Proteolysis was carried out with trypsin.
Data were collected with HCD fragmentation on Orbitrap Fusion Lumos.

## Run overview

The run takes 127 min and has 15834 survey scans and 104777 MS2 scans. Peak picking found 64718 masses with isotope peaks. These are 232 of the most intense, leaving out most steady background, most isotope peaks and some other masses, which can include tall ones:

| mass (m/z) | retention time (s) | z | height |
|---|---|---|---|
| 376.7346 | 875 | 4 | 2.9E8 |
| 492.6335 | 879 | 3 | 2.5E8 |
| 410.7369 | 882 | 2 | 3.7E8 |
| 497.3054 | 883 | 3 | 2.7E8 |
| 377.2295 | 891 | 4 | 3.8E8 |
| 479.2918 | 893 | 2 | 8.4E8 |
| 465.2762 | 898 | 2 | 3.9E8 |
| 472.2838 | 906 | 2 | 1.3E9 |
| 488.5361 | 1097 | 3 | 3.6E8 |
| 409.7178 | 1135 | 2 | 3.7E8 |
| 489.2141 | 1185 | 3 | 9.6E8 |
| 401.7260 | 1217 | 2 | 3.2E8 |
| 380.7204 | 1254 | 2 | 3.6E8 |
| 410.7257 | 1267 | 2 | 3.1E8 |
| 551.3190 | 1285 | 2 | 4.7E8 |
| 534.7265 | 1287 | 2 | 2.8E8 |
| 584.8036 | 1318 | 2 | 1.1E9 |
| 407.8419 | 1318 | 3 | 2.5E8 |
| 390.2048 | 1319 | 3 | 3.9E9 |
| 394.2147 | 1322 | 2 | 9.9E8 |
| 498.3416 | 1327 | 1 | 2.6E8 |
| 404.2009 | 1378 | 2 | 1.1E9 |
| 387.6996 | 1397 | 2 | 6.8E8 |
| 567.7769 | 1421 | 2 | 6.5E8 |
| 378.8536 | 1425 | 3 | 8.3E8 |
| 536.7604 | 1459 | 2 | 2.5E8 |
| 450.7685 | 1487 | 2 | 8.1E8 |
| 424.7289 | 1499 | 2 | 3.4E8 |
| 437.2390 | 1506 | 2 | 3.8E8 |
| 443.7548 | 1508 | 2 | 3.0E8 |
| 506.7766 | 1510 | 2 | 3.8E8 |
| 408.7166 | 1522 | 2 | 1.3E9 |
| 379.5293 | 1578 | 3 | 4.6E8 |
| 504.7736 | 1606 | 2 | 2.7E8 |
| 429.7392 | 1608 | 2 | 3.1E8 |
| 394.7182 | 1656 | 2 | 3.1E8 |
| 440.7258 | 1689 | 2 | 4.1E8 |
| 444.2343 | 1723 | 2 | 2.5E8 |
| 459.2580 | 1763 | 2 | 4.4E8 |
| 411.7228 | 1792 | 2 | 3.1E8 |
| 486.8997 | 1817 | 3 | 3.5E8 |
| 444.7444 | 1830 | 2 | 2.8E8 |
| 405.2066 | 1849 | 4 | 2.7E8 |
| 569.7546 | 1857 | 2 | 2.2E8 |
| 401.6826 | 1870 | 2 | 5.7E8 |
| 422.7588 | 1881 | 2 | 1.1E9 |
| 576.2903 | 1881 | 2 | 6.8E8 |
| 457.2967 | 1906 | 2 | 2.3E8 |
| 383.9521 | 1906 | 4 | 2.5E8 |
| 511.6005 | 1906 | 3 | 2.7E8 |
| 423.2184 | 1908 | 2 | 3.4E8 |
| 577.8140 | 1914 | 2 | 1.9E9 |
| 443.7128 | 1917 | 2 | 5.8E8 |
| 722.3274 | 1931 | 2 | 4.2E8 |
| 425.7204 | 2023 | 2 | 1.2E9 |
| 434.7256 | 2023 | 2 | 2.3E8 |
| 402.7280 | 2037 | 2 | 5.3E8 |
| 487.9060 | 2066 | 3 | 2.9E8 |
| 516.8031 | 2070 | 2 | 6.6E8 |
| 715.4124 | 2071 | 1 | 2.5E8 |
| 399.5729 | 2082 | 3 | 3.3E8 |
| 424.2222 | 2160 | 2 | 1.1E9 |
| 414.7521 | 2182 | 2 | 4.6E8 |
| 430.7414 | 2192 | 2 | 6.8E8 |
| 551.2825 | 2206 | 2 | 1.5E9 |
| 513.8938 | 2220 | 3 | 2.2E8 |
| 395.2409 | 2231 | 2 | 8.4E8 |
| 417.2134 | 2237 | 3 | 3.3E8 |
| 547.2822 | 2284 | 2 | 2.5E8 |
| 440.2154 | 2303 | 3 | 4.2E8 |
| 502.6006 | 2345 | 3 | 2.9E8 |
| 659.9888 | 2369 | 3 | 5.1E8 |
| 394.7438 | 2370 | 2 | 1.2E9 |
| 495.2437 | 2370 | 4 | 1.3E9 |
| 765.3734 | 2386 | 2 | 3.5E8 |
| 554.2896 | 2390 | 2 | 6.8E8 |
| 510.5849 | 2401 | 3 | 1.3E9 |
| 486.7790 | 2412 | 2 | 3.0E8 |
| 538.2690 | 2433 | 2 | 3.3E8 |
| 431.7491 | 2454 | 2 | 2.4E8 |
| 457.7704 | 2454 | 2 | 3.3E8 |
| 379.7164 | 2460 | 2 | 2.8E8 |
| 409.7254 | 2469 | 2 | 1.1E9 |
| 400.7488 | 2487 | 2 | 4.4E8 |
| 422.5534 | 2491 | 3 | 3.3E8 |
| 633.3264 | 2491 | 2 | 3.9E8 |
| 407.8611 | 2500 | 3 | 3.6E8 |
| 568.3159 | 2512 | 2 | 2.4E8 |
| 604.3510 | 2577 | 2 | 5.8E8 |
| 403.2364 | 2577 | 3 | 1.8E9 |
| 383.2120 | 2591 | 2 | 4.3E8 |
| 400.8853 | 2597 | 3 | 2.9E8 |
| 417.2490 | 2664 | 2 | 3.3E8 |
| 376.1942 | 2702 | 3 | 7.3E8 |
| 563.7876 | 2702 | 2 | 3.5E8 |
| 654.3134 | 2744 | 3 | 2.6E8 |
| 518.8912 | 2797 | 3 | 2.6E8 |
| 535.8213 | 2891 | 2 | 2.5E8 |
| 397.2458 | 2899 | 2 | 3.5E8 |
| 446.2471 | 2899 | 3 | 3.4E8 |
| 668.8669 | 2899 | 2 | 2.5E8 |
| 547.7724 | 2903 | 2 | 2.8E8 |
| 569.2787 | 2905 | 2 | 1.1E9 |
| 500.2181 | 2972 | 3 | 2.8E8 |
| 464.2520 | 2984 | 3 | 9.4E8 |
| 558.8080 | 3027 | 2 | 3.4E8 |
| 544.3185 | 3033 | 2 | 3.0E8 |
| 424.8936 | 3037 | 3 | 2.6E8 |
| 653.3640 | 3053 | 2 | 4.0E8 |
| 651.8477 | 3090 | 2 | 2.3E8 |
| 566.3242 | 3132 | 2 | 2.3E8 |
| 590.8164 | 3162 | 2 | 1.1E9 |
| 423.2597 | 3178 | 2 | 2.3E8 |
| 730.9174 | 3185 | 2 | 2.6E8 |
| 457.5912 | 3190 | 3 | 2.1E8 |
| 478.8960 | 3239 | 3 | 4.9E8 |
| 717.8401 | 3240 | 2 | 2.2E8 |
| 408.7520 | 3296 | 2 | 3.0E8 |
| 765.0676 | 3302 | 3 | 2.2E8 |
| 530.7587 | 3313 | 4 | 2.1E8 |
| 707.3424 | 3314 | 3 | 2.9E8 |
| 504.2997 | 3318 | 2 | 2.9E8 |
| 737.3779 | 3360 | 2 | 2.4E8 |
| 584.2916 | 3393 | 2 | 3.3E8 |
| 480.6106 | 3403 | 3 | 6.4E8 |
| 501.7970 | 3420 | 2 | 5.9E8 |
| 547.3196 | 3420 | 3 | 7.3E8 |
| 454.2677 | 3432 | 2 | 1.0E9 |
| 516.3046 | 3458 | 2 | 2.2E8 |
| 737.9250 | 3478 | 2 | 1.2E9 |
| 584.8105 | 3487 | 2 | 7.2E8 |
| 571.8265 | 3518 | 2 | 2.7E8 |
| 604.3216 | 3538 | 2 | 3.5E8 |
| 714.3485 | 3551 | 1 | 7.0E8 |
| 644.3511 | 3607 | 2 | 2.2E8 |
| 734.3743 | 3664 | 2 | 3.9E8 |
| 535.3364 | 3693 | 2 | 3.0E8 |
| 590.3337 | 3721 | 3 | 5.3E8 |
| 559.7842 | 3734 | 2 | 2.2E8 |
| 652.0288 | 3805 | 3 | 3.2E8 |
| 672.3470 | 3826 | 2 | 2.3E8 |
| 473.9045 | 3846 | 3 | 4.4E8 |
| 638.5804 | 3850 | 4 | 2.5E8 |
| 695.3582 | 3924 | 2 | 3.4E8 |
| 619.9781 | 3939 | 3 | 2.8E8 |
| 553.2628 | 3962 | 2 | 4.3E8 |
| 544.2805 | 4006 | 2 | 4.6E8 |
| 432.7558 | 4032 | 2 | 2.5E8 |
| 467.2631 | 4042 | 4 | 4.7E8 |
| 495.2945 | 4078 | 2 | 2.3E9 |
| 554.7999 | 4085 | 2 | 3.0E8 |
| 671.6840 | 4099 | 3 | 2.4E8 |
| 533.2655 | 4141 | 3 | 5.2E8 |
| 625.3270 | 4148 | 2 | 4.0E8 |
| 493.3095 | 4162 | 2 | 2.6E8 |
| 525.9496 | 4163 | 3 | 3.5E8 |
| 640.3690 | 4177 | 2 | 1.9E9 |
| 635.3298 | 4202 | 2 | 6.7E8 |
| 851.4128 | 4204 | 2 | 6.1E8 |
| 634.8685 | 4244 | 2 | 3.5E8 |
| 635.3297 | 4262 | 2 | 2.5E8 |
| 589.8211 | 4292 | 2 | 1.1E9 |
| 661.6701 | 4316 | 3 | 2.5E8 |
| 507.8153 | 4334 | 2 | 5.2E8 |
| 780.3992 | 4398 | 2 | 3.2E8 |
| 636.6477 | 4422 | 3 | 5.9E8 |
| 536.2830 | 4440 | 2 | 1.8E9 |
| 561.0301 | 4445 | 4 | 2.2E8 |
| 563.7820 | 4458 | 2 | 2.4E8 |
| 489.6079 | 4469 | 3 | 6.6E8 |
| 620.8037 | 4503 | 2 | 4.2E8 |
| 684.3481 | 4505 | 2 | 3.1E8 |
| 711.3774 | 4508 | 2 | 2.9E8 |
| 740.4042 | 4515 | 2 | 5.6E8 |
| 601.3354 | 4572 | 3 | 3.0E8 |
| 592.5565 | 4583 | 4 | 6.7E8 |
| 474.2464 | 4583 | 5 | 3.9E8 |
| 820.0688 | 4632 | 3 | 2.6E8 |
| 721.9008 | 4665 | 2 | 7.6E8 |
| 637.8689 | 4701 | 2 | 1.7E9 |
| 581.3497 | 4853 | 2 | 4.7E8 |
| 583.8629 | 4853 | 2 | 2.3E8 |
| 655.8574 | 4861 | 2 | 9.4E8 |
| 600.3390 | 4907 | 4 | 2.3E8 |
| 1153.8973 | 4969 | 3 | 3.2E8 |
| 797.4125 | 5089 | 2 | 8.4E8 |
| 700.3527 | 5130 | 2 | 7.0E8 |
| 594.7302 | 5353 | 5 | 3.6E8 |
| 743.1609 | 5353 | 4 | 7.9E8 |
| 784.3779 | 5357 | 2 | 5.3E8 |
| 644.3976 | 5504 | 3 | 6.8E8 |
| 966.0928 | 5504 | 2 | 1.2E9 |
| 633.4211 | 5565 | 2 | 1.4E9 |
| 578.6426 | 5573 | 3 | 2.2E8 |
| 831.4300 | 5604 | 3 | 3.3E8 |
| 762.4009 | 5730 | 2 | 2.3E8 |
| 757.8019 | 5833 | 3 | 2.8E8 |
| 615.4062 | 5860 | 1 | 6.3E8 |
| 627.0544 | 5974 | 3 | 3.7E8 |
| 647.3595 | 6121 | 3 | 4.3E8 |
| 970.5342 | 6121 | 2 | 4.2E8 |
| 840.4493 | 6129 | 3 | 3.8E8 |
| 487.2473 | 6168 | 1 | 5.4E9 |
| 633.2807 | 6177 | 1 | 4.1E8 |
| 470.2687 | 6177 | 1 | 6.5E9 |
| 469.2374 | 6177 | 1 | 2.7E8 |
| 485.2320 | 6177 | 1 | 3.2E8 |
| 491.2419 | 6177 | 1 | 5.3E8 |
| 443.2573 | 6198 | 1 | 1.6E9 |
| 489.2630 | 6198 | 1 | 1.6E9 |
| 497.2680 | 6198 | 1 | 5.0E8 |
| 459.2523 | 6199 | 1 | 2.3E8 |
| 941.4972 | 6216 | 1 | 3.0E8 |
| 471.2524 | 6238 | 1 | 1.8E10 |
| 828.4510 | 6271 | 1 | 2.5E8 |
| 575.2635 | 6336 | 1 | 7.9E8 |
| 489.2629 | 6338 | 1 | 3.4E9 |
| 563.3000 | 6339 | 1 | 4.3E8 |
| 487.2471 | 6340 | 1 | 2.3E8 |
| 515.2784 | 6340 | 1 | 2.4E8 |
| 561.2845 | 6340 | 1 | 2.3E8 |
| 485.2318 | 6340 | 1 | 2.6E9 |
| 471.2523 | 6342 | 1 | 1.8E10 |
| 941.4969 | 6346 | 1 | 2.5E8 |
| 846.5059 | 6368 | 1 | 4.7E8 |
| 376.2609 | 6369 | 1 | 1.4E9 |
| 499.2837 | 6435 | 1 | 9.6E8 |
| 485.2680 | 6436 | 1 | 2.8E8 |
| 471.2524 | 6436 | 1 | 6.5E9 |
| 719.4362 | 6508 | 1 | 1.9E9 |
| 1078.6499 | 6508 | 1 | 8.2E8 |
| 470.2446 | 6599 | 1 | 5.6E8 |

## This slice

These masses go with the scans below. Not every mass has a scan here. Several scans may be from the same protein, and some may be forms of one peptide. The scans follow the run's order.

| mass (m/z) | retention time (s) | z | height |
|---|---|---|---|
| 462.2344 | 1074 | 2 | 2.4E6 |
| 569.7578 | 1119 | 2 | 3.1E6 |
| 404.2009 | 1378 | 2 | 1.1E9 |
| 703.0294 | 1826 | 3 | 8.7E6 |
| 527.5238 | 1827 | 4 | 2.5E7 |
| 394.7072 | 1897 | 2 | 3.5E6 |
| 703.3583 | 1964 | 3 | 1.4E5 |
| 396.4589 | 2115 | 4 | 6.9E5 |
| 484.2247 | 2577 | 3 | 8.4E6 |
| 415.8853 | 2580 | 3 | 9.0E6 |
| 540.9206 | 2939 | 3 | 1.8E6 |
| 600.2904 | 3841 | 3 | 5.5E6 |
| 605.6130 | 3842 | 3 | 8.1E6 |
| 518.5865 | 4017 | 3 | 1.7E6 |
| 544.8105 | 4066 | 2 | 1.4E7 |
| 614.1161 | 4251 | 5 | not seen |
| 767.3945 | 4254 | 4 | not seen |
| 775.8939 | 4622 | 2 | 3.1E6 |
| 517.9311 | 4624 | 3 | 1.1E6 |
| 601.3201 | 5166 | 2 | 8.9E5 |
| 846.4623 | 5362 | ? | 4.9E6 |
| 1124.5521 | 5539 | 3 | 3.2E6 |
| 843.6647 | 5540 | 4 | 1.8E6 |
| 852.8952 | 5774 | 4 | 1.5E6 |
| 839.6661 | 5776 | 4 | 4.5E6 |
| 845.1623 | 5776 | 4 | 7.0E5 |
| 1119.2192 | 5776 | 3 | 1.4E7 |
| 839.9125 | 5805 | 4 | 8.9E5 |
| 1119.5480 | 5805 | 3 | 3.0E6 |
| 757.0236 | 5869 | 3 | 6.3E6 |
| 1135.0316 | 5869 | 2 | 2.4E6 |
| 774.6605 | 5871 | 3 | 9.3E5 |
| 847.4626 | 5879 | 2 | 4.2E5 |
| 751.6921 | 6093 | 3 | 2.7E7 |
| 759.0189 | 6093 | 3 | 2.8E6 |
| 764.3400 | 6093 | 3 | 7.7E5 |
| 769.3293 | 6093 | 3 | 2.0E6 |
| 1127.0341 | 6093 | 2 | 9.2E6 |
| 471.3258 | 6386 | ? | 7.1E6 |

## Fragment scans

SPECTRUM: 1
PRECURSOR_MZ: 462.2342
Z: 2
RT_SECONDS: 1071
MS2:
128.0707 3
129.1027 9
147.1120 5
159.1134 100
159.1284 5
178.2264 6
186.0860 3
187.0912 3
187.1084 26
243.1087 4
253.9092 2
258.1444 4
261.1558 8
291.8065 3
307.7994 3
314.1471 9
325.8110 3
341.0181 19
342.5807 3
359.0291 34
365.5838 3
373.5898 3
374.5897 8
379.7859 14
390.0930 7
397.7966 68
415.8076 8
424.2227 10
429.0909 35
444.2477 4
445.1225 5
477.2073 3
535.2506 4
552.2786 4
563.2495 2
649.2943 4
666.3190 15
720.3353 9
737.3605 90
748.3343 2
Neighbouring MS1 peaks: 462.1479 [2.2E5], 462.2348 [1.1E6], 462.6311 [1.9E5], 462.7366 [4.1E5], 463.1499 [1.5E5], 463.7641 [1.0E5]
Hits:
#1 SVANQYNK (99%)
Explained peaks: 159.1134 [a2]; 737.3605 [y6]; 187.1084 [b2]; 666.3190 [y5]; 424.2227 [y3]; 720.3353 [y6-NH3]; 129.1027 [y1-H2O]; 314.1471 [ANQ internal]; 261.1558 [y2]; 147.1120 [y1]; 535.2506 [y4-NH3]; 258.1444 [b3]; 552.2786 [y4]; 243.1087 [NQ internal]; 649.2943 [y5-NH3]; 477.2073 [ANQY internal]; 186.0860 [AN internal]

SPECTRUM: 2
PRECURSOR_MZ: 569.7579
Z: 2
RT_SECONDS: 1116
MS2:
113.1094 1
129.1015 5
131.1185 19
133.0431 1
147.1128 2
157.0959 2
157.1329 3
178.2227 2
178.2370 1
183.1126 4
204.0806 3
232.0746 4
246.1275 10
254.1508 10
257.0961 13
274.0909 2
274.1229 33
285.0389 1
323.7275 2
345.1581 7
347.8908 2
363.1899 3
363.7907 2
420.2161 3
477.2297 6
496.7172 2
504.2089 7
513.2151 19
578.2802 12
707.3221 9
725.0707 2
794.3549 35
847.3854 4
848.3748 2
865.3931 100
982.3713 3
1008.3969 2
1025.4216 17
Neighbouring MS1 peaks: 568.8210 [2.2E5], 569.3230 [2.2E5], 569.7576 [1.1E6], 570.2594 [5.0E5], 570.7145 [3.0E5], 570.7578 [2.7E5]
Hits:
#1 LC(cam)ASETGGSEK (99%)
Explained peaks: 865.3931 [y9]; 794.3549 [y8]; 274.1229 [b2]; 513.2151 [y10++]; 1025.4216 [y10]; 578.2802 [y6]; 246.1275 [a2]; 707.3221 [y7]; 504.2089 [y10-H2O++]; 345.1581 [b3]; 477.2297 [y5]; 129.1015 [y1-H2O]; 232.0746 [C(cam)A internal]; 847.3854 [y9-H2O]; 204.0806 [C(cam)A-CO internal]; 363.1899 [y3]; 1008.3969 [y10-NH3]; 147.1128 [y1]; 133.0431 [C(cam) immonium]

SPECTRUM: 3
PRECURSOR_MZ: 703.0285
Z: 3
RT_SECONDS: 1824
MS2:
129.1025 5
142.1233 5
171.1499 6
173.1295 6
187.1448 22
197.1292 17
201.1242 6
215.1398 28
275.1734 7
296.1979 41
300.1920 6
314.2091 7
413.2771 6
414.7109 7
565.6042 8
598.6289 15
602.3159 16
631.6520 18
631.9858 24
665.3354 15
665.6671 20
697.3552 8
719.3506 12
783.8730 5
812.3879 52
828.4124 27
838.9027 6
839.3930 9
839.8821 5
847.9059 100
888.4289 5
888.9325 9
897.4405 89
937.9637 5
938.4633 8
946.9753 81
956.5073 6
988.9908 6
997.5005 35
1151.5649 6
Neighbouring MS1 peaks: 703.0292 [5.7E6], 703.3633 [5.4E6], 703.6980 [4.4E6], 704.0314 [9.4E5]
Hits:
#1 ITVVAGEHNTEKPEPTEQK (99%)
Explained peaks: 847.9059 [y15++]; 897.4405 [y16++]; 946.9753 [y17++]; 812.3879 [y14++]; 296.1979 [b3-H2O]; 997.5005 [y18++]; 215.1398 [b2]; 828.4124 [y7]; 631.9858 [y17+++ M+1]; 187.1448 [a2]; 665.6671 [y18+++ M+1]; 631.6520 [y17+++]; 197.1292 [b2-H2O]; 602.3159 [y5]; 665.3354 [y18+++]; 598.6289 [y16+++]; 719.3506 [y12++]; 839.3930 [y15-NH3++]; 888.9325 [y16-NH3++]; 938.4633 [y17-NH3++]; 697.3552 [parent-NH3+++]; 314.2091 [b3]; 275.1734 [y2]; 414.7109 [y7++]; 413.2771 [b4]; 173.1295 [TV-CO internal]; 201.1242 [TV internal]; 956.5073 [y8]; 1151.5649 [b11]; 988.9908 [y18-NH3++]; 838.9027 [y15-H2O++]; 300.1920 [TVV internal]; 888.4289 [y16-H2O++]; 129.1025 [y1-H2O]; 937.9637 [y17-H2O++]; 783.8730 [y13++]

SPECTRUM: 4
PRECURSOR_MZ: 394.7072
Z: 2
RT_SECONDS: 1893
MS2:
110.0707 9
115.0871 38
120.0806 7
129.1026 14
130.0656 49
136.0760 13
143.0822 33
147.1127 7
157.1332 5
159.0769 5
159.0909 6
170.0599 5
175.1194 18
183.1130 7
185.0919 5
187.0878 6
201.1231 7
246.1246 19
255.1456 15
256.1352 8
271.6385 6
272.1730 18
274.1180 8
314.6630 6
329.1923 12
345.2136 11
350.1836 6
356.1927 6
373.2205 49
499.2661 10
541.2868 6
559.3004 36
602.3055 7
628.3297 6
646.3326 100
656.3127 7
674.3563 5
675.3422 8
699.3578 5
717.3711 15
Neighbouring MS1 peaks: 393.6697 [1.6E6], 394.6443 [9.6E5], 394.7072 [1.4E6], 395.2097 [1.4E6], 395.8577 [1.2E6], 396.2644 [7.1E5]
Hits:
#1 AASWTPR (99%)
Explained peaks: 646.3326 [y5]; 373.2205 [y3]; 115.0871 [a2]; 559.3004 [y4]; 143.0822 [b2]; 246.1246 [SW-CO internal]; 175.1194 [y1]; 272.1730 [y2]; 255.1456 [y2-NH3]; 717.3711 [y6]; 274.1180 [SW internal]; 159.0909 [W immonium]; 541.2868 [y4-H2O]; 314.6630 [y5-H2O++]; 271.6385 [y4-NH3++]; 356.1927 [y3-NH3]; 350.1836 [y6-H2O++]; 159.0769 [AS internal]; 699.3578 [y6-H2O]

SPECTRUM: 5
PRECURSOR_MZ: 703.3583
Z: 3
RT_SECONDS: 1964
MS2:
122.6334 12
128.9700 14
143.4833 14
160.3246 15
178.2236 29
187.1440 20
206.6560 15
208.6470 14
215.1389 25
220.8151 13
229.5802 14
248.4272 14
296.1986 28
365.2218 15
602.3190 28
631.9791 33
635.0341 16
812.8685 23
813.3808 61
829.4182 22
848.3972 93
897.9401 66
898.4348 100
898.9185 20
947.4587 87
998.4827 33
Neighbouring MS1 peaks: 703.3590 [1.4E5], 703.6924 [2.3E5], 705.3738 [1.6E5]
Relative to scan 3, the neutral mass is about 0.99 Da heavier. Shared peaks include scan 3's b2 and y5. Shifted by that mass, divided by the ion's charge: that scan's y14++ to 812.8685, y15++ to 848.3972, y16++ to 897.9401, y17++ to 947.4587, y17+++ to 631.9791.
Hits:
#1 ITVVAGEHN(deam)TEKPEPTEQK (75%)
Explained peaks: 898.4348 [y16++ M+1]; 848.3972 [y15++]; 947.4587 [y17++]; 897.9401 [y16++]; 631.9791 [y17+++]; 296.1986 [b3-H2O]; 602.3190 [y5]; 215.1389 [b2]; 812.8685 [y14++]; 187.1440 [a2]

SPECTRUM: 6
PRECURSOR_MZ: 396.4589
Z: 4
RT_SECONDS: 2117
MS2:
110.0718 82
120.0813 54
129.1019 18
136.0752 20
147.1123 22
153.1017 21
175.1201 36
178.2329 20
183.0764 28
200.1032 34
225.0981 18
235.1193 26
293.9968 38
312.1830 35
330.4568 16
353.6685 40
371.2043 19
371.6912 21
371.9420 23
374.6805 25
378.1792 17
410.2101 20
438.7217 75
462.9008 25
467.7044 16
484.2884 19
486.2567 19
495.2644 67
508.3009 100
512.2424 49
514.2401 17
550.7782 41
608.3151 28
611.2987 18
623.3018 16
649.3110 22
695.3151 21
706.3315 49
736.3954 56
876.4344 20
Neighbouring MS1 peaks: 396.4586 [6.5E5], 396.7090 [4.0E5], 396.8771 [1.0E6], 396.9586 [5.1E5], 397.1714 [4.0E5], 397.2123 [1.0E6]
Hits:
#1 VPHYNVHPMPVHR (99%)
Explained peaks: 508.3009 [y4]; 110.0718 [H immonium]; 736.3954 [y6]; 175.1201 [y1]; 312.1830 [y2]; 462.9008 [y11+++]; 371.9420 [y12++++ M+1]; 371.6912 [y12++++]; 136.0752 [Y immonium]; 611.2987 [b5]; 514.2401 [HYNV internal]

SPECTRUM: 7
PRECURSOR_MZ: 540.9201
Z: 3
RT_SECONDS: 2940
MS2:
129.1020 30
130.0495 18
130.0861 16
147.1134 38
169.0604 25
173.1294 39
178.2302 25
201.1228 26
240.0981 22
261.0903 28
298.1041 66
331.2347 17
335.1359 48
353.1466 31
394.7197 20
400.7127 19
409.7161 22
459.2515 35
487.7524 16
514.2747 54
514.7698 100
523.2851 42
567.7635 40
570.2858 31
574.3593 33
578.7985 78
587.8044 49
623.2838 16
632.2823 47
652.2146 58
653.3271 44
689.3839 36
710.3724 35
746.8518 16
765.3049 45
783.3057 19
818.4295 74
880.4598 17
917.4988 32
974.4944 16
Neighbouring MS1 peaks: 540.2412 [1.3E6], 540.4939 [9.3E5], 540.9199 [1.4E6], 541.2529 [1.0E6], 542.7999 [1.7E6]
Hits:
#1 EGEMEQVEN(deam)GLKEK (99%)
Explained peaks: 514.7698 [y9-NH3++]; 578.7985 [y10-H2O++]; 818.4295 [y7]; 298.1041 [b3-H2O]; 514.2747 [y9-H2O++]; 587.8044 [y10++]; 653.3271 [y11++]; 523.2851 [y9++]; 147.1134 [y1]; 689.3839 [y6]; 459.2515 [y8++]; 574.3593 [y5]; 917.4988 [y8]; 129.1020 [y1-H2O]; 261.0903 [EM internal]; 169.0604 [b2-H2O]; 409.7161 [y7++]; 400.7127 [y7-H2O++]; 130.0861 [y1-NH3]

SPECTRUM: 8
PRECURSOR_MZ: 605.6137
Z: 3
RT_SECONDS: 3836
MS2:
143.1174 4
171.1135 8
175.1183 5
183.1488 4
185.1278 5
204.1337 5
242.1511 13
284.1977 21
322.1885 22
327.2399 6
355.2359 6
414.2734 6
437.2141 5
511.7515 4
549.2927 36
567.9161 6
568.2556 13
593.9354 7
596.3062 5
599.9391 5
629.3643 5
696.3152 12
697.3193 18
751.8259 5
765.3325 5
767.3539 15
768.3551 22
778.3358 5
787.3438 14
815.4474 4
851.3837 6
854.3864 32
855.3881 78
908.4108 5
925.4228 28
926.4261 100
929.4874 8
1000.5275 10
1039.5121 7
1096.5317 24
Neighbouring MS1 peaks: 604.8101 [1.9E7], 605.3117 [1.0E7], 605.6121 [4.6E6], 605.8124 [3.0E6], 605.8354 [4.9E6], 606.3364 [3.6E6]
Hits:
#1 LQAFLGVPGEGQGC(cam)TSR with a calcium ion in place of two protons (+37.947 Da); the site is not settled (40%)
Explained peaks: 787.3438 [y15++]; 242.1511 [b2]; 568.2556 [y16+++ M+1]; 567.9161 [y16+++]; 599.9391 [parent-NH3+++]; 751.8259 [y14++]; 765.3325 [y7]; 778.3358 [y15-H2O++]; 175.1183 [y1]

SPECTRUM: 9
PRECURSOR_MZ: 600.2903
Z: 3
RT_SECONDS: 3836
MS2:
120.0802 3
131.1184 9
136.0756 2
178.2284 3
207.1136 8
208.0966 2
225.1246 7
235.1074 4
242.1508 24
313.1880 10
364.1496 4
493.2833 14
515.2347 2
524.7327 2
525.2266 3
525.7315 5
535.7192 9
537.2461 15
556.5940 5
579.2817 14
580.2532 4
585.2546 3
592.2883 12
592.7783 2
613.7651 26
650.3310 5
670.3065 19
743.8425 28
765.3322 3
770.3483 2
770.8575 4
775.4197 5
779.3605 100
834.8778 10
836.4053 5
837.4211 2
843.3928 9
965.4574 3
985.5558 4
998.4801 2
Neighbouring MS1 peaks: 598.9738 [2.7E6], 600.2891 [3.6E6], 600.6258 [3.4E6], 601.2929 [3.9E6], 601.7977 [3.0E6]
Hits:
#1 LQAFLGVPGEGQGC(cam)TSR with a sodium ion in place of a proton (+21.982 Da) (unlocalised) (90%)
Explained peaks: 779.3605 [y15++]; 743.8425 [y14++]; 613.7651 [y12++]; 242.1508 [b2]; 670.3065 [y13++]; 834.8778 [y16-NH3++]; 313.1880 [b3]; 843.3928 [y16++]; 535.7192 [y10++]; 225.1246 [b2-NH3]; 580.2532 [y5]; 765.3322 [y7]; 120.0802 [F immonium]; 585.2546 [y11++]; 770.3483 [y15-H2O++]

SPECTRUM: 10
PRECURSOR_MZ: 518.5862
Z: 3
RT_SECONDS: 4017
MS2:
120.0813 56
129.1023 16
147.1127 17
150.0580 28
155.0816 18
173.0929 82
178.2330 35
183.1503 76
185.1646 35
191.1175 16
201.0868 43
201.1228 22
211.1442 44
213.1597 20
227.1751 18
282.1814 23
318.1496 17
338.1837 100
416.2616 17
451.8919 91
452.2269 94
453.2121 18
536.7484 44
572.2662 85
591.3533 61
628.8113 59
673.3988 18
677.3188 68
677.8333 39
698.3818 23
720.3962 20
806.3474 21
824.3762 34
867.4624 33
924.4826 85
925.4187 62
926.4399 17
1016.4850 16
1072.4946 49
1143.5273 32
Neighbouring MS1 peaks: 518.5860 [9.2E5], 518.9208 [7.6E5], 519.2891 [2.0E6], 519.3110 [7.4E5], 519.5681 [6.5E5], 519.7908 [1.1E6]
Hits:
#1 AEPLAFTFSHDYR (99%)
Explained peaks: 338.1837 [y2]; 452.2269 [y11+++ M+1]; 451.8919 [y11+++]; 572.2662 [y9++]; 173.0929 [a2]; 183.1503 [PL-CO internal]; 925.4187 [y7]; 628.8113 [y10++]; 120.0813 [F immonium]; 1072.4946 [y8]; 536.7484 [y8++]; 211.1442 [PL internal]; 201.0868 [b2]; 824.3762 [y6]; 1143.5273 [y9]; 282.1814 [PLA internal]; 453.2121 [y3]

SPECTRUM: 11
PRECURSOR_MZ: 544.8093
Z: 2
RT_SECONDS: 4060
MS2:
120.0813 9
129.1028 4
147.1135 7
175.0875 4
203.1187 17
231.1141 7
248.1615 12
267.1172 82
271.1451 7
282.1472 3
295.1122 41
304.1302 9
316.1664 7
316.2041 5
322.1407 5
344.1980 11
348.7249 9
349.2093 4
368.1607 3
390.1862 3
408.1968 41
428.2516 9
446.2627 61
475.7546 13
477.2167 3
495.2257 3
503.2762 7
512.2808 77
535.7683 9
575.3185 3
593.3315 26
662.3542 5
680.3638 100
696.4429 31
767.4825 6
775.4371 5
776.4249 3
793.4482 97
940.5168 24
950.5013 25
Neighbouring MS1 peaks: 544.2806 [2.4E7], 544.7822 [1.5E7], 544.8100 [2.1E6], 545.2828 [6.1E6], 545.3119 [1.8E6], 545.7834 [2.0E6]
Hits: no peptide assigned

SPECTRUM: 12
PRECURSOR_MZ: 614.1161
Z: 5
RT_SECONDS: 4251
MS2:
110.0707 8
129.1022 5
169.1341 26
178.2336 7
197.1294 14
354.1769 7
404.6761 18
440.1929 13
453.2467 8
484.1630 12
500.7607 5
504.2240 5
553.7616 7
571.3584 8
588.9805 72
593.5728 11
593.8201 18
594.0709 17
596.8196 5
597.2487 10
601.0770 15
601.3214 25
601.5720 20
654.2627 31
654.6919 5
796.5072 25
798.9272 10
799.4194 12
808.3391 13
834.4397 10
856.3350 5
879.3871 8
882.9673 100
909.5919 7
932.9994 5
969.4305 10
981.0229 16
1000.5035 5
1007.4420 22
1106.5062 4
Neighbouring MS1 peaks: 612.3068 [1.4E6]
Hits:
#1 HDAC(cam)LGPGAQVPVPADFC(cam)QHLPKPVTVR (90%)
Explained peaks: 882.9673 [y15++]; 588.9805 [y15+++]; 654.2627 [b6]; 169.1341 [VP-CO internal]; 796.5072 [y7]; 1007.4420 [b10]; 404.6761 [b8++]; 981.0229 [y17++]; 197.1294 [VP internal]; 808.3391 [b8]; 440.1929 [b9++]; 484.1630 [b4]; 834.4397 [y14++]; 597.2487 [b5]; 798.9272 [y13++]; 110.0707 [H immonium]; 453.2467 [PGAQV internal]; 879.3871 [b9]; 571.3584 [y5]; 354.1769 [PGAQ internal]; 553.7616 [b11++]; 909.5919 [y8]; 504.2240 [b10++]; 1106.5062 [b11]

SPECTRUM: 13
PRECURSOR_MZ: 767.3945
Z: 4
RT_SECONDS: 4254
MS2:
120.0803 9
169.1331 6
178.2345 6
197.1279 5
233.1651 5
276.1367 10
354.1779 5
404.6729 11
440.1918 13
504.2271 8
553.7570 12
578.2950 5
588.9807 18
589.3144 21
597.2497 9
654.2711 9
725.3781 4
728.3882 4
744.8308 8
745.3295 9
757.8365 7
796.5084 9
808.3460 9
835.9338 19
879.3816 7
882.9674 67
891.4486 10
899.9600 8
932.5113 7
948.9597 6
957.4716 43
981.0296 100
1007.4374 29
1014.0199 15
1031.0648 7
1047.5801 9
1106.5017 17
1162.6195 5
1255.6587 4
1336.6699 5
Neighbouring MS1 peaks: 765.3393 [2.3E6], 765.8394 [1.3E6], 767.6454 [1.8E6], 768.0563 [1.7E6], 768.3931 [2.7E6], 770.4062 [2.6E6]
Same neutral mass as scan 12, at another charge and at about the same time. The peaks in common include scan 12's b10, b10++, b11, b11++, y7, y15++, y15+++ and y17++.
Hits:
#1 HDAC(cam)LGPGAQVPVPADFC(cam)QHLPKPVTVR (90%)
Explained peaks: 981.0296 [y17++]; 882.9674 [y15++]; 1007.4374 [b10]; 589.3144 [y15+++ M+1]; 588.9807 [y15+++]; 1106.5017 [b11]; 440.1918 [b9++]; 553.7570 [b11++]; 404.6729 [b8++]; 808.3460 [b8]; 796.5084 [y7]; 597.2497 [b5]; 654.2711 [b6]; 120.0803 [F immonium]; 504.2271 [b10++]; 879.3816 [b9]; 932.5113 [y16++]; 169.1331 [VP-CO internal]; 197.1279 [VP internal]; 354.1779 [PGAQ internal]

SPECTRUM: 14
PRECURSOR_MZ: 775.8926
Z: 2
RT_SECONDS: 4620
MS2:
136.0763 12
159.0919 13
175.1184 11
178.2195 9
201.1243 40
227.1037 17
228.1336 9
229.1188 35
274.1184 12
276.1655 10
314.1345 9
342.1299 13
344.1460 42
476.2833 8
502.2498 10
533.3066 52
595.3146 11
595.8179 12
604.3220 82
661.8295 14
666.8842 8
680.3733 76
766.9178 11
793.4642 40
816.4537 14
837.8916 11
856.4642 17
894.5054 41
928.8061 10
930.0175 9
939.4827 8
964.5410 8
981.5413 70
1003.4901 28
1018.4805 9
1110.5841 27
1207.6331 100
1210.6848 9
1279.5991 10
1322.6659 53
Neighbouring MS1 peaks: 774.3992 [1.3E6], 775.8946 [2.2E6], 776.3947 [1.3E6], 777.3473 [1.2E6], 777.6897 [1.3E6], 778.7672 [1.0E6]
Hits:
#1 VEDPESTLFGSITR (99%)
Explained peaks: 1207.6331 [y11]; 604.3220 [y11++]; 680.3733 [y6]; 981.5413 [y9]; 1322.6659 [y12]; 533.3066 [y5]; 344.1460 [b3]; 894.5054 [y8]; 793.4642 [y7]; 201.1243 [a2]; 229.1188 [b2]; 1110.5841 [y10]; 227.1037 [PE internal]; 661.8295 [y12++]; 342.1299 [EDP internal]; 595.8179 [y11-H2O++ M+1]; 595.3146 [y11-H2O++]; 175.1184 [y1]; 276.1655 [y2]; 314.1345 [PES internal]; 1018.4805 [b9]; 476.2833 [y4]

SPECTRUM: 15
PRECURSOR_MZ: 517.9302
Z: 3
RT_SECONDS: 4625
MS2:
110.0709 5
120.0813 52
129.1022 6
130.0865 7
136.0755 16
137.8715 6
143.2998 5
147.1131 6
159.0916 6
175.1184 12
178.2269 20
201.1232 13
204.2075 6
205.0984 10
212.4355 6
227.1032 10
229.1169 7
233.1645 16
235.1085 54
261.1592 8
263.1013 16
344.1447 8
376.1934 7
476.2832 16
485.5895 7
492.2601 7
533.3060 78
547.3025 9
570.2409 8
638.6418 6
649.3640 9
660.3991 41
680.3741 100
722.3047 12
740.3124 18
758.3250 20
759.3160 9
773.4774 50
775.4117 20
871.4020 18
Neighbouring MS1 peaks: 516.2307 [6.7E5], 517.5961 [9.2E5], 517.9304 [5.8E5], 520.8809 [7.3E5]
Hits:
#1 VEDPESTLFGSITR via the M+1 peak (99%)
Explained peaks: 680.3741 [y6]; 533.3060 [y5]; 120.0813 [F immonium]; 758.3250 [b7]; 740.3124 [b7-H2O]; 871.4020 [b8]; 233.1645 [LF-CO internal]; 476.2832 [y4]; 201.1232 [a2]; 175.1184 [y1]; 227.1032 [PE internal]; 205.0984 [FG internal]; 570.2409 [b5]; 344.1447 [b3]; 261.1592 [LF internal]; 229.1169 [b2]

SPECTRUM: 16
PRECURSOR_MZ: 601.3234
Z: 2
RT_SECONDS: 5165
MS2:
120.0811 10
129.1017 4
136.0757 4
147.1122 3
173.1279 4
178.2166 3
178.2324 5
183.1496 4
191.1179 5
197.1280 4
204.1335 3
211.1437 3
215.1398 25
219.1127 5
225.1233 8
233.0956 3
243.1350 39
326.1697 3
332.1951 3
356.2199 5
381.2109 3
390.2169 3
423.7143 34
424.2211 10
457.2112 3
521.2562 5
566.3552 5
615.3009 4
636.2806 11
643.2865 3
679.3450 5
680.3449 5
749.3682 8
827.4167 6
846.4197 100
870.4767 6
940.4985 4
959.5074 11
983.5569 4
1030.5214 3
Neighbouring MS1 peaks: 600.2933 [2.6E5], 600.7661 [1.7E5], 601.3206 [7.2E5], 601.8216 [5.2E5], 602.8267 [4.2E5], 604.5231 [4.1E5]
Hits:
#1 ELIPLDMWGK (90%)
Explained peaks: 846.4197 [y7]; 243.1350 [b2]; 423.7143 [y7++]; 215.1398 [a2]; 636.2806 [y5]; 959.5074 [y8]; 225.1233 [b2-H2O]; 749.3682 [y6]; 521.2562 [y4]; 566.3552 [b5]; 356.2199 [b3]; 129.1017 [y1-H2O]; 183.1496 [IP-CO internal]; 457.2112 [PLDM internal]; 326.1697 [PLD internal]; 390.2169 [y3]; 147.1122 [y1]; 211.1437 [IP internal]; 204.1335 [y2]

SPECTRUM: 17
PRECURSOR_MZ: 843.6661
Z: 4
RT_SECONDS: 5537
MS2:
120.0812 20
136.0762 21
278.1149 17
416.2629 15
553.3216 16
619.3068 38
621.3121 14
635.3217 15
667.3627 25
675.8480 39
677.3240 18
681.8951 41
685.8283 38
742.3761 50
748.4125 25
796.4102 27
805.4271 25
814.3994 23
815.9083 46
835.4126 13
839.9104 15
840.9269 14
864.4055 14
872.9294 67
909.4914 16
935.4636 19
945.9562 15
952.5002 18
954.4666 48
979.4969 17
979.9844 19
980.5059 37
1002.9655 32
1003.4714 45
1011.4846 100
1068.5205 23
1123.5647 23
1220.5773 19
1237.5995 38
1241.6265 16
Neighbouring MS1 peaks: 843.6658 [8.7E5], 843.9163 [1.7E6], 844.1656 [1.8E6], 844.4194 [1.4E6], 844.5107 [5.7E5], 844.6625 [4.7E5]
Hits:
#1 FPLYNLGFGNNLNYNFLENM(ox)ALENHGLAR (90%)
#2 PFLYNLGFGNNLNYNFLENM(ox)ALENHGLAR (10%)
Explained peaks (top candidate): 1011.4846 [y17++]; 872.9294 [y15++]; 742.3761 [y13++]; 954.4666 [y16++]; 815.9083 [y14++]; 1003.4714 [y17-NH3++ M+1]; 685.8283 [y12++]; 1237.5995 [b11]; 1002.9655 [y17-NH3++]; 796.4102 [y7]; 805.4271 [b7]; 667.3627 [y6]; 748.4125 [b6]; 1123.5647 [b10]; 136.0762 [Y immonium]; 120.0812 [F immonium]; 1220.5773 [b11-NH3]; 935.4636 [b8-NH3]; 677.3240 [y12-NH3++]; 952.5002 [b8]; 278.1149 [YN internal]; 1241.6265 [y11]; 909.4914 [y8]; 553.3216 [y5]; 416.2629 [y4]; 635.3217 [b5]; 945.9562 [y16-NH3++]; 840.9269 [y15-CH4SO++]; 621.3121 [y11++]; 864.4055 [y15-NH3++]

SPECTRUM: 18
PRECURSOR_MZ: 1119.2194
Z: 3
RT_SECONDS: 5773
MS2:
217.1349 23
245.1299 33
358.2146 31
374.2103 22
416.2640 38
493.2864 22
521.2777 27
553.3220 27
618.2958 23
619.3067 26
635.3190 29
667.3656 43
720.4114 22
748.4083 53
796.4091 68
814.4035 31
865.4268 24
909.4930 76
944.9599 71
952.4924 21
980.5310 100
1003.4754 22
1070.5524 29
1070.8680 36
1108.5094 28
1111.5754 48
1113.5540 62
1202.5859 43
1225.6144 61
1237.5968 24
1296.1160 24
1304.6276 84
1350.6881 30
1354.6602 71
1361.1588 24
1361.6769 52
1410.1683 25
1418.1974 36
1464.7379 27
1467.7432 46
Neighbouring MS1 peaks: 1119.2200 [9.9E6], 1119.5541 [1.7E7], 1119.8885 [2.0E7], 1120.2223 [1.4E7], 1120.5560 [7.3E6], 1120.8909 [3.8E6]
Relative to scan 17, the neutral mass is about 16.00 Da lighter. Recurring here: scan 17's b6, b8, b11, y4, y5, y6, y7 and y8. Moved by the same mass, divided by the ion's charge: that scan's y11 to 1225.6144, y17++ to 1003.4754.
Hits:
#1 FPLYNLGFGNNLNYNFLENMALENHGLAR (85%)
#2 PFLYNLGFGNNLNYNFLENMALENHGLAR (10%)
Explained peaks (top candidate): 980.5310 [y9]; 1304.6276 [y23++]; 909.4930 [y8]; 1354.6602 [y12]; 796.4091 [y7]; 1113.5540 [parent-NH3+++]; 1225.6144 [y11]; 748.4083 [b6]; 1111.5754 [y10]; 1467.7432 [y13]; 1202.5859 [y21++]; 667.3656 [y6]; 416.2640 [y4]; 1418.1974 [y25++]; 245.1299 [b2]; 358.2146 [b3]; 1350.6881 [b12]; 635.3190 [b5]; 521.2777 [b4]; 1464.7379 [b13]; 553.3220 [y5]; 1237.5968 [b11]; 1296.1160 [y23-NH3++]; 1361.1588 [y24++]; 618.2958 [b5-NH3]; 217.1349 [a2]; 493.2864 [a4]; 1003.4754 [y17++]; 720.4114 [a6]; 374.2103 [PLY internal]; 952.4924 [b8]

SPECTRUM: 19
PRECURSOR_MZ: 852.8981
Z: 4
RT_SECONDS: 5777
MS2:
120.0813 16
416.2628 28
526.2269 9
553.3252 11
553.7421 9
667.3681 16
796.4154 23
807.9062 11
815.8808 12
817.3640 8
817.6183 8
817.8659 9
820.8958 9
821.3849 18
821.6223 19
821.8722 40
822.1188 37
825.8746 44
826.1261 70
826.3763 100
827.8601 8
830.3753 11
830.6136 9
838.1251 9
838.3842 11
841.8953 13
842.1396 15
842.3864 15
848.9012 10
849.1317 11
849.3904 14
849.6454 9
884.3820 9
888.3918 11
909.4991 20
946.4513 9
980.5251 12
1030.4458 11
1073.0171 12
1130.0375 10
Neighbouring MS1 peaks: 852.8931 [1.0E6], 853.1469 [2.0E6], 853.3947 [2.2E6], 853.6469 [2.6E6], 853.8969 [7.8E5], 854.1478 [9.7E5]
Hits: unassigned

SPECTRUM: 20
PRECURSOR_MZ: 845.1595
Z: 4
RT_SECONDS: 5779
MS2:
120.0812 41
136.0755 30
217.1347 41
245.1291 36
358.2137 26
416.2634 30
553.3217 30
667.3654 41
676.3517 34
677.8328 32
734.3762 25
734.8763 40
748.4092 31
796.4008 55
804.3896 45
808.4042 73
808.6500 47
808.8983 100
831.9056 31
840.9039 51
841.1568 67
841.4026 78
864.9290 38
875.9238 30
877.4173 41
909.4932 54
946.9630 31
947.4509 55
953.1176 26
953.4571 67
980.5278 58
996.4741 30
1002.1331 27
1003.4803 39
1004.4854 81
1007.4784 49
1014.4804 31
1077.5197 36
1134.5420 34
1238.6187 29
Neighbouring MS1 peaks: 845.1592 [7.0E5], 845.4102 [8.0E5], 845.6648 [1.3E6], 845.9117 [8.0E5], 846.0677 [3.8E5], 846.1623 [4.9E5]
Hits: unassigned

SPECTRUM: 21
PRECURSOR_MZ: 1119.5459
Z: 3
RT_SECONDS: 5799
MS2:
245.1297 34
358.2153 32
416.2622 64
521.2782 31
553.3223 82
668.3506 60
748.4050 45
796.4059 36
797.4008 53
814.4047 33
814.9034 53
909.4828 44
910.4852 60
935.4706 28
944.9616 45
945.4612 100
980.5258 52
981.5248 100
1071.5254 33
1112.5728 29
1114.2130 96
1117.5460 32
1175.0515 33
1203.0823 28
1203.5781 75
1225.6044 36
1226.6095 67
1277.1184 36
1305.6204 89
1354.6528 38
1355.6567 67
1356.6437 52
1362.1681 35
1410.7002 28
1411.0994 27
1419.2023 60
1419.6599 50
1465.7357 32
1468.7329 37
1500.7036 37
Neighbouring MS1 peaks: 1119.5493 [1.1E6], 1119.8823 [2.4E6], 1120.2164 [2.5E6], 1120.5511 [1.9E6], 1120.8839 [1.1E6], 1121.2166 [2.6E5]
Relative to scan 18, the neutral mass is about 0.98 Da heavier. Shared peaks include that scan's b2, b3, b4, b6, y4 and y5. Shifted by that mass: that scan's y6 to 668.3506, y7 to 797.4008, y8 to 910.4852, y9 to 981.5248, y10 to 1112.5728.
Hits:
#1 FPLYNLGFGNNLNYNFLENMALEN(deam)HGLAR (98%)
Explained peaks: 981.5248 [y9]; 553.3223 [y5]; 1203.5781 [y21++ M+1]; 1355.6567 [y12]; 1226.6095 [y11]; 416.2622 [y4]; 668.3506 [y6]; 910.4852 [y8]; 797.4008 [y7]; 748.4050 [b6]; 1468.7329 [y13]; 245.1297 [b2]; 358.2153 [b3]; 1117.5460 [y19++]; 521.2782 [b4]; 1112.5728 [y10]; 1203.0823 [y21++]; 935.4706 [b8-NH3]

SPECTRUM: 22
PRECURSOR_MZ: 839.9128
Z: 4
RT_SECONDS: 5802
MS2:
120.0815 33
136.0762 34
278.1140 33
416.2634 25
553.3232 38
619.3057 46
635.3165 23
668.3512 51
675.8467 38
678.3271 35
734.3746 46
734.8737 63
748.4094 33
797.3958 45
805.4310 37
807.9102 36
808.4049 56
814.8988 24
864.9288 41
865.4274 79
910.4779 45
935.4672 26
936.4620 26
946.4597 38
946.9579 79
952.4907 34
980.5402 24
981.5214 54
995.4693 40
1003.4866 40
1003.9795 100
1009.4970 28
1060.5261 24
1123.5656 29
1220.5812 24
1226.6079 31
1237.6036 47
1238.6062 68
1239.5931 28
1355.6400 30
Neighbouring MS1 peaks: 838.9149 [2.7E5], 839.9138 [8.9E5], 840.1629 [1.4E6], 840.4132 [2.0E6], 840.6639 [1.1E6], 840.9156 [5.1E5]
The same neutral mass as scan 21, at another charge and at about the same time. The peaks in common include scan 21's y4, y5, y6, y7, y8, y9, y11 and y12.
Hits:
#1 FPLYNLGFGNNLNYNFLENMALEN(deam)HGLAR (90%)
#2 PFLYNLGFGNNLNYNFLENMALEN(deam)HGLAR (10%)
Explained peaks (top candidate): 1003.9795 [y17++]; 865.4274 [y15++]; 946.9579 [y16++]; 1238.6062 [b11 M+1]; 734.8737 [y13++]; 808.4049 [y14++]; 981.5214 [y9]; 668.3512 [y6]; 1237.6036 [b11]; 797.3958 [y7]; 910.4779 [y8]; 995.4693 [y17-NH3++]; 553.3232 [y5]; 805.4310 [b7]; 678.3271 [y12++]; 136.0762 [Y immonium]; 952.4907 [b8]; 748.4094 [b6]; 278.1140 [YN internal]; 120.0815 [F immonium]; 1226.6079 [y11]; 1355.6400 [y12]; 1123.5656 [b10]; 936.4620 [b8-NH3 M+1]; 935.4672 [b8-NH3]; 416.2634 [y4]; 1060.5261 [y18++]; 1220.5812 [b11-NH3]; 635.3165 [b5]

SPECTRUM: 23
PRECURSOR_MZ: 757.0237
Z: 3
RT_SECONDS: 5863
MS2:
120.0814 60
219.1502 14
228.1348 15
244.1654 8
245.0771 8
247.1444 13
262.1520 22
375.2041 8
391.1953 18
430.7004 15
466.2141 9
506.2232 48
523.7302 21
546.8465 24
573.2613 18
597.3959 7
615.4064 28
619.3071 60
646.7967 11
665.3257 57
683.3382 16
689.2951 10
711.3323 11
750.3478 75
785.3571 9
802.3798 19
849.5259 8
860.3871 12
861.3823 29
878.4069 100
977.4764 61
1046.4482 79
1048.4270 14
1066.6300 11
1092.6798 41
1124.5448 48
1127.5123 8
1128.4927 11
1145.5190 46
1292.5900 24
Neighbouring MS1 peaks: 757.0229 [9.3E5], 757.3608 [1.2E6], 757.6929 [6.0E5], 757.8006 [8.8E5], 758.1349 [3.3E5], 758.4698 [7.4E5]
Hits:
#1 LQGM(ox)ENLEDVFVQMLDESR (99%)
Explained peaks: 878.4069 [y7]; 1046.4482 [b9]; 750.3478 [y6]; 977.4764 [y8]; 120.0814 [F immonium]; 619.3071 [y5]; 506.2232 [y4]; 1124.5448 [y9]; 1145.5190 [b10]; 861.3823 [y7-NH3]; 1292.5900 [b11]; 262.1520 [y2]; 802.3798 [b7]; 391.1953 [y3]; 228.1348 [NL internal]; 430.7004 [y7-H2O++]; 219.1502 [VF-CO internal]; 247.1444 [VF internal]; 1128.4927 [b10-NH3]; 689.2951 [b6]; 785.3571 [b7-NH3]; 245.0771 [ED internal]; 375.2041 [FVQ internal]; 1127.5123 [b10-H2O]

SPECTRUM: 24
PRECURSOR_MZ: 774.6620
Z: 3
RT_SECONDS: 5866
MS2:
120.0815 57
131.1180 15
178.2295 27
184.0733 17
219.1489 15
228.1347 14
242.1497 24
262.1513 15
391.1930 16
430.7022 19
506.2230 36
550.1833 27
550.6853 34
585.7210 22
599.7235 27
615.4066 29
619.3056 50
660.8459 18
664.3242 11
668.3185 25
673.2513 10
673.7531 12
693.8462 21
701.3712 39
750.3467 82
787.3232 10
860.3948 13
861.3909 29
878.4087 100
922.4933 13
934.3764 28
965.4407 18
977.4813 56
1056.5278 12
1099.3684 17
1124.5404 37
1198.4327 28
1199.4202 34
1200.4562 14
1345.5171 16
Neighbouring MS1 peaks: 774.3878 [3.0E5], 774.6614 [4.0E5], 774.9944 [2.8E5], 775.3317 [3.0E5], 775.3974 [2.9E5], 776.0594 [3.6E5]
Compared with scan 23, the neutral mass is about 52.91 Da heavier. Shared peaks include scan 23's y2, y3, y4, y5, y6, y7, y8 and y9. Shifted by that mass: scan 23's b9 to 1099.3684, b10 to 1198.4327, b11 to 1345.5171.
Hits:
#1 LQGM(ox)ENLEDVFVQMLDESR with an iron(III) ion in place of three protons (+52.911 Da); the site is not settled (90%)
Explained peaks: 878.4087 [y7]; 750.3467 [y6]; 120.0815 [F immonium]; 977.4813 [y8]; 619.3056 [y5]; 1124.5404 [y9]; 506.2230 [y4]; 861.3909 [y7-NH3]; 1198.4327 [b10]; 242.1497 [b2]; 430.7022 [y7-H2O++]; 1099.3684 [b9]; 1345.5171 [b11]; 391.1930 [y3]; 262.1513 [y2]; 228.1347 [NL internal]; 860.3948 [y7-H2O]

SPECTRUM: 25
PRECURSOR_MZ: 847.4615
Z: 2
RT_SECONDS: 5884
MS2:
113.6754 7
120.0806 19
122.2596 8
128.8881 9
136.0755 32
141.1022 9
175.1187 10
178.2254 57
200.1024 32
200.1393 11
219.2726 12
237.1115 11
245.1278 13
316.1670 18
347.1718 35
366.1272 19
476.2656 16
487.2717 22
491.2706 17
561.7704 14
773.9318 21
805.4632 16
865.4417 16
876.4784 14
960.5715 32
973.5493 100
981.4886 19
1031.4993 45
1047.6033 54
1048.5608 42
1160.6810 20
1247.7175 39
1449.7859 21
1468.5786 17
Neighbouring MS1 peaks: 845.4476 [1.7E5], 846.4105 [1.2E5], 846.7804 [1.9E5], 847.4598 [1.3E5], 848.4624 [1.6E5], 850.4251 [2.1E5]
Hits:
#1 FPAMSLSGLFANAVLR (99%)
Explained peaks: 1047.6033 [y10]; 1247.7175 [y12]; 960.5715 [y9]; 1449.7859 [y14]; 773.9318 [y15++]; 1160.6810 [y11]; 120.0806 [F immonium]; 316.1670 [b3]; 245.1278 [b2]; 175.1187 [y1]

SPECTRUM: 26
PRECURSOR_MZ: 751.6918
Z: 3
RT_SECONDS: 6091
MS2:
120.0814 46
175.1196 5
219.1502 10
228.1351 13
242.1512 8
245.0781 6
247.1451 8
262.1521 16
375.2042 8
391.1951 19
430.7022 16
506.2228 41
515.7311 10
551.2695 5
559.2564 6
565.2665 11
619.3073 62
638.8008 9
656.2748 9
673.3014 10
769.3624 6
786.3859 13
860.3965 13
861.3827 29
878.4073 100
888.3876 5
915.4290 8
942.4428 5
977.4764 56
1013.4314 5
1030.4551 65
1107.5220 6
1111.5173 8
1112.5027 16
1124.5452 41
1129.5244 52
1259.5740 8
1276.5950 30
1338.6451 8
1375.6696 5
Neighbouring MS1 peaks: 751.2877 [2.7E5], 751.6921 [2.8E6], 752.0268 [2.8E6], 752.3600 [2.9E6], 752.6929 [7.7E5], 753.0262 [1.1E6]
Compared with scan 23, this peptide measures about 16.00 Da lighter. The peaks in common include that scan's y2, y3, y4, y5, y7, y8 and y9. Shifted by that mass: scan 23's b6 to 673.3014, b7 to 786.3859, b9 to 1030.4551, b10 to 1129.5244, b11 to 1276.5950.
Hits:
#1 LQGMENLEDVFVQMLDESR (99%)
Explained peaks: 878.4073 [y7]; 1030.4551 [b9]; 619.3073 [y5]; 977.4764 [y8]; 1129.5244 [b10]; 120.0814 [F immonium]; 506.2228 [y4]; 1124.5452 [y9]; 1276.5950 [b11]; 861.3827 [y7-NH3]; 391.1951 [y3]; 430.7022 [y7-H2O++]; 262.1521 [y2]; 1112.5027 [b10-NH3]; 228.1351 [NL internal]; 786.3859 [b7]; 860.3965 [y7-H2O]; 673.3014 [b6]; 219.1502 [VF-CO internal]; 656.2748 [b6-NH3]; 1259.5740 [b11-NH3]; 247.1451 [VF internal]; 375.2042 [FVQ internal]; 915.4290 [b8]; 1338.6451 [y11]; 242.1512 [b2]; 1111.5173 [b10-H2O]; 1107.5220 [y9-NH3]; 559.2564 [b5]; 769.3624 [b7-NH3]; 245.0781 [ED internal]; 1375.6696 [b12]; 1013.4314 [b9-NH3]; 175.1196 [y1]

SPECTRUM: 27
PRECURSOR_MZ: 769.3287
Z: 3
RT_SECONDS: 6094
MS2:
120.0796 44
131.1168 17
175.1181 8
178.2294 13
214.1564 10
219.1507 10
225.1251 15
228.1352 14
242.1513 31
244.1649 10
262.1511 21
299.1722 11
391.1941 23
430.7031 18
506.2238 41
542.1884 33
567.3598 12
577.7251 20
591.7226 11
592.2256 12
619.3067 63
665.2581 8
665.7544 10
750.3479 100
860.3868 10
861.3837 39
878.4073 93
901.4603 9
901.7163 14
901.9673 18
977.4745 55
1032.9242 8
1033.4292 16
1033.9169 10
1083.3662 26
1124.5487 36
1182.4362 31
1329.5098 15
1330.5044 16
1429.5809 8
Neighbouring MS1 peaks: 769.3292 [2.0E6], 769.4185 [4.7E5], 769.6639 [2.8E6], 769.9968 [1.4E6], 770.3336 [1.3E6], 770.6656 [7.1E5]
Relative to scan 24, the neutral mass is about 16.00 Da lighter. The peaks in common include that scan's y2, y3, y4, y5, y6, y7, y8 and y9. Shifted by that mass: that scan's b9 to 1083.3662, b10 to 1182.4362, b11 to 1329.5098.
Hits:
#1 LQGMENLEDVFVQMLDESR plus an iron(III) ion in place of three protons (+52.911 Da), site not determined (90%)
Explained peaks: 750.3479 [y6]; 878.4073 [y7]; 619.3067 [y5]; 977.4745 [y8]; 120.0796 [F immonium]; 506.2238 [y4]; 861.3837 [y7-NH3]; 1124.5487 [y9]; 242.1513 [b2]; 1182.4362 [b10]; 1083.3662 [b9]; 391.1941 [y3]; 262.1511 [y2]; 430.7031 [y7-H2O++]; 1330.5044 [b11 M+1]; 1033.4292 [y17++ M+1]; 1329.5098 [b11]; 225.1251 [b2-NH3]; 228.1352 [NL internal]; 299.1722 [b3]; 860.3868 [y7-H2O]; 214.1564 [a2]; 1032.9242 [y17++]; 175.1181 [y1]

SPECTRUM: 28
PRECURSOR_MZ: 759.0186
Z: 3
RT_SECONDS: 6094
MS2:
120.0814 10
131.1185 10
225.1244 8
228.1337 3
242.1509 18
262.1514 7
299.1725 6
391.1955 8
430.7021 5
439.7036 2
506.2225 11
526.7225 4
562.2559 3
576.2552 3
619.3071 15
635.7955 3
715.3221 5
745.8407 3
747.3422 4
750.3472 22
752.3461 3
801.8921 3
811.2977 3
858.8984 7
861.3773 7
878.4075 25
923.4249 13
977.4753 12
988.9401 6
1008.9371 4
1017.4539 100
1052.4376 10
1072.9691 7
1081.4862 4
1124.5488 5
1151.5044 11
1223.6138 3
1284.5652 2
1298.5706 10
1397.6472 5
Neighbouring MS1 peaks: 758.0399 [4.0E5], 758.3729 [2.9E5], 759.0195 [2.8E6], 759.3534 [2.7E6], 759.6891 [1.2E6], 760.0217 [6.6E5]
Relative to scan 26, this peptide measures about 21.98 Da heavier. Shared peaks include scan 26's b2, y2, y3, y4, y5, y7, y8 and y9. Moved by the same mass: that scan's b9 to 1052.4376, b10 to 1151.5044, b11 to 1298.5706, b12 to 1397.6472.
Hits:
#1 LQGMENLEDVFVQMLDESR with a sodium ion in place of a proton (+21.982 Da) (unlocalised) (90%)
Explained peaks: 1017.4539 [y17++]; 878.4075 [y7]; 750.3472 [y6]; 242.1509 [b2]; 619.3071 [y5]; 923.4249 [y15++]; 977.4753 [y8]; 506.2225 [y4]; 1151.5044 [b10]; 1298.5706 [b11]; 120.0814 [F immonium]; 1052.4376 [b9]; 391.1955 [y3]; 225.1244 [b2-NH3]; 858.8984 [y14++]; 1072.9691 [y18-NH3++]; 861.3773 [y7-NH3]; 262.1514 [y2]; 299.1725 [b3]; 988.9401 [y16++]; 1124.5488 [y9]; 430.7021 [y7-H2O++]; 1397.6472 [b12]; 1081.4862 [y18++]; 1008.9371 [y17-NH3++]; 228.1337 [NL internal]; 1223.6138 [y10]; 439.7036 [y7++]

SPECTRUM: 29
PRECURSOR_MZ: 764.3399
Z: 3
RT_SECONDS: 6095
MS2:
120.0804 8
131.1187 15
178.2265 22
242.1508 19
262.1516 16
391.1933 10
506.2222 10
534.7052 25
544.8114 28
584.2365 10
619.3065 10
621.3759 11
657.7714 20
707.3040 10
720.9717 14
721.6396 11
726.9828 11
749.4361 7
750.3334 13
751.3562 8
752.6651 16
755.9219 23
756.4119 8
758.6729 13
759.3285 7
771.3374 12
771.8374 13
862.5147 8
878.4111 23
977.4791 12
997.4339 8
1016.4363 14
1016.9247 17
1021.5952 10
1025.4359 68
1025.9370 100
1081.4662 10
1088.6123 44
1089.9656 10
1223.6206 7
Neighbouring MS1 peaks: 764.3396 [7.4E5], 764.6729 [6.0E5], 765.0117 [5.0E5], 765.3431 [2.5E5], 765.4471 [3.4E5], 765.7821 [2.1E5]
Relative to scan 26, this peptide measures about 37.94 Da heavier. The peaks in common include scan 26's b2, y2, y3, y4, y5, y7 and y8.
Hits:
#1 LQGMENLEDVFVQMLDESR with a calcium ion in place of two protons (+37.947 Da); the site is not settled (90%)
Explained peaks: 1025.9370 [y17++ M+1]; 1025.4359 [y17++]; 878.4111 [y7]; 242.1508 [b2]; 1016.9247 [y17-NH3++]; 262.1516 [y2]; 1016.4363 [y17-H2O++]; 758.6729 [parent-NH3+++]; 977.4791 [y8]; 391.1933 [y3]; 619.3065 [y5]; 506.2222 [y4]; 120.0804 [F immonium]; 1223.6206 [y10]

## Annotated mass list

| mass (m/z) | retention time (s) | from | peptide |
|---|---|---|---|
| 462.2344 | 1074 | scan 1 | SVANQYNK |
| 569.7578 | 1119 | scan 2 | LC(cam)ASETGGSEK |
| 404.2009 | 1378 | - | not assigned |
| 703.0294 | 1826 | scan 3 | ITVVAGEHNTEKPEPTEQK |
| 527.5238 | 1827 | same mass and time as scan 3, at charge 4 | ITVVAGEHNTEKPEPTEQK |
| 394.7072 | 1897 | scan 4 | AASWTPR |
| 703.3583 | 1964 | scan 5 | ITVVAGEHN(deam)TEKPEPTEQK (uncertain) |
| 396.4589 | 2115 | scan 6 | VPHYNVHPMPVHR |
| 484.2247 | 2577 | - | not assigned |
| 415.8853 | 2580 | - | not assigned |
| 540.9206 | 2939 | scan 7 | EGEMEQVEN(deam)GLKEK |
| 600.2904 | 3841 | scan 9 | LQAFLGVPGEGQGC(cam)TSR plus a sodium ion in place of a proton (+21.982 Da), site not determined |
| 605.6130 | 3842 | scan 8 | LQAFLGVPGEGQGC(cam)TSR with a calcium ion in place of two protons (+37.947 Da) (unlocalised) (only a guess) |
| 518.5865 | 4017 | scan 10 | AEPLAFTFSHDYR |
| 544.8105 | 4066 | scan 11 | not assigned |
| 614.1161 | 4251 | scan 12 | HDAC(cam)LGPGAQVPVPADFC(cam)QHLPKPVTVR |
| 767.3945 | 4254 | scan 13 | HDAC(cam)LGPGAQVPVPADFC(cam)QHLPKPVTVR |
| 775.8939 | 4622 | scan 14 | VEDPESTLFGSITR |
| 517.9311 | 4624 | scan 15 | VEDPESTLFGSITR via the M+1 peak |
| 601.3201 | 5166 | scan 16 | ELIPLDMWGK |
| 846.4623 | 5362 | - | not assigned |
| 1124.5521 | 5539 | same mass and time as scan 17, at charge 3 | FPLYNLGFGNNLNYNFLENM(ox)ALENHGLAR |
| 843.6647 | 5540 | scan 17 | FPLYNLGFGNNLNYNFLENM(ox)ALENHGLAR |
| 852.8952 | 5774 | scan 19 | not assigned |
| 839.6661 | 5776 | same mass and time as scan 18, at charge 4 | FPLYNLGFGNNLNYNFLENMALENHGLAR |
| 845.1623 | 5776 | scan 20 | not assigned |
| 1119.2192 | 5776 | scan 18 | FPLYNLGFGNNLNYNFLENMALENHGLAR |
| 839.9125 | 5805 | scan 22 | FPLYNLGFGNNLNYNFLENMALEN(deam)HGLAR |
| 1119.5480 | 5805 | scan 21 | FPLYNLGFGNNLNYNFLENMALEN(deam)HGLAR |
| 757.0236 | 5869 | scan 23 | LQGM(ox)ENLEDVFVQMLDESR |
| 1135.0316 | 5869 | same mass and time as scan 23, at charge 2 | LQGM(ox)ENLEDVFVQMLDESR |
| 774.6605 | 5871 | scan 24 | LQGM(ox)ENLEDVFVQMLDESR and an iron(III) ion in place of three protons (+52.911 Da), position not fixed by the fragments |
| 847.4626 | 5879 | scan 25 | FPAMSLSGLFANAVLR |
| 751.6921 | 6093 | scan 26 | LQGMENLEDVFVQMLDESR |
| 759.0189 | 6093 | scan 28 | LQGMENLEDVFVQMLDESR, carrying a sodium ion in place of a proton (+21.982 Da) at an undetermined site |
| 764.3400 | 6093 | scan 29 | LQGMENLEDVFVQMLDESR and a calcium ion in place of two protons (+37.947 Da), position not fixed by the fragments |
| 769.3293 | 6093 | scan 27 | LQGMENLEDVFVQMLDESR + an iron(III) ion in place of three protons (+52.911 Da) (site open) |
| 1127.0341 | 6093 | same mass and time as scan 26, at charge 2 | LQGMENLEDVFVQMLDESR |
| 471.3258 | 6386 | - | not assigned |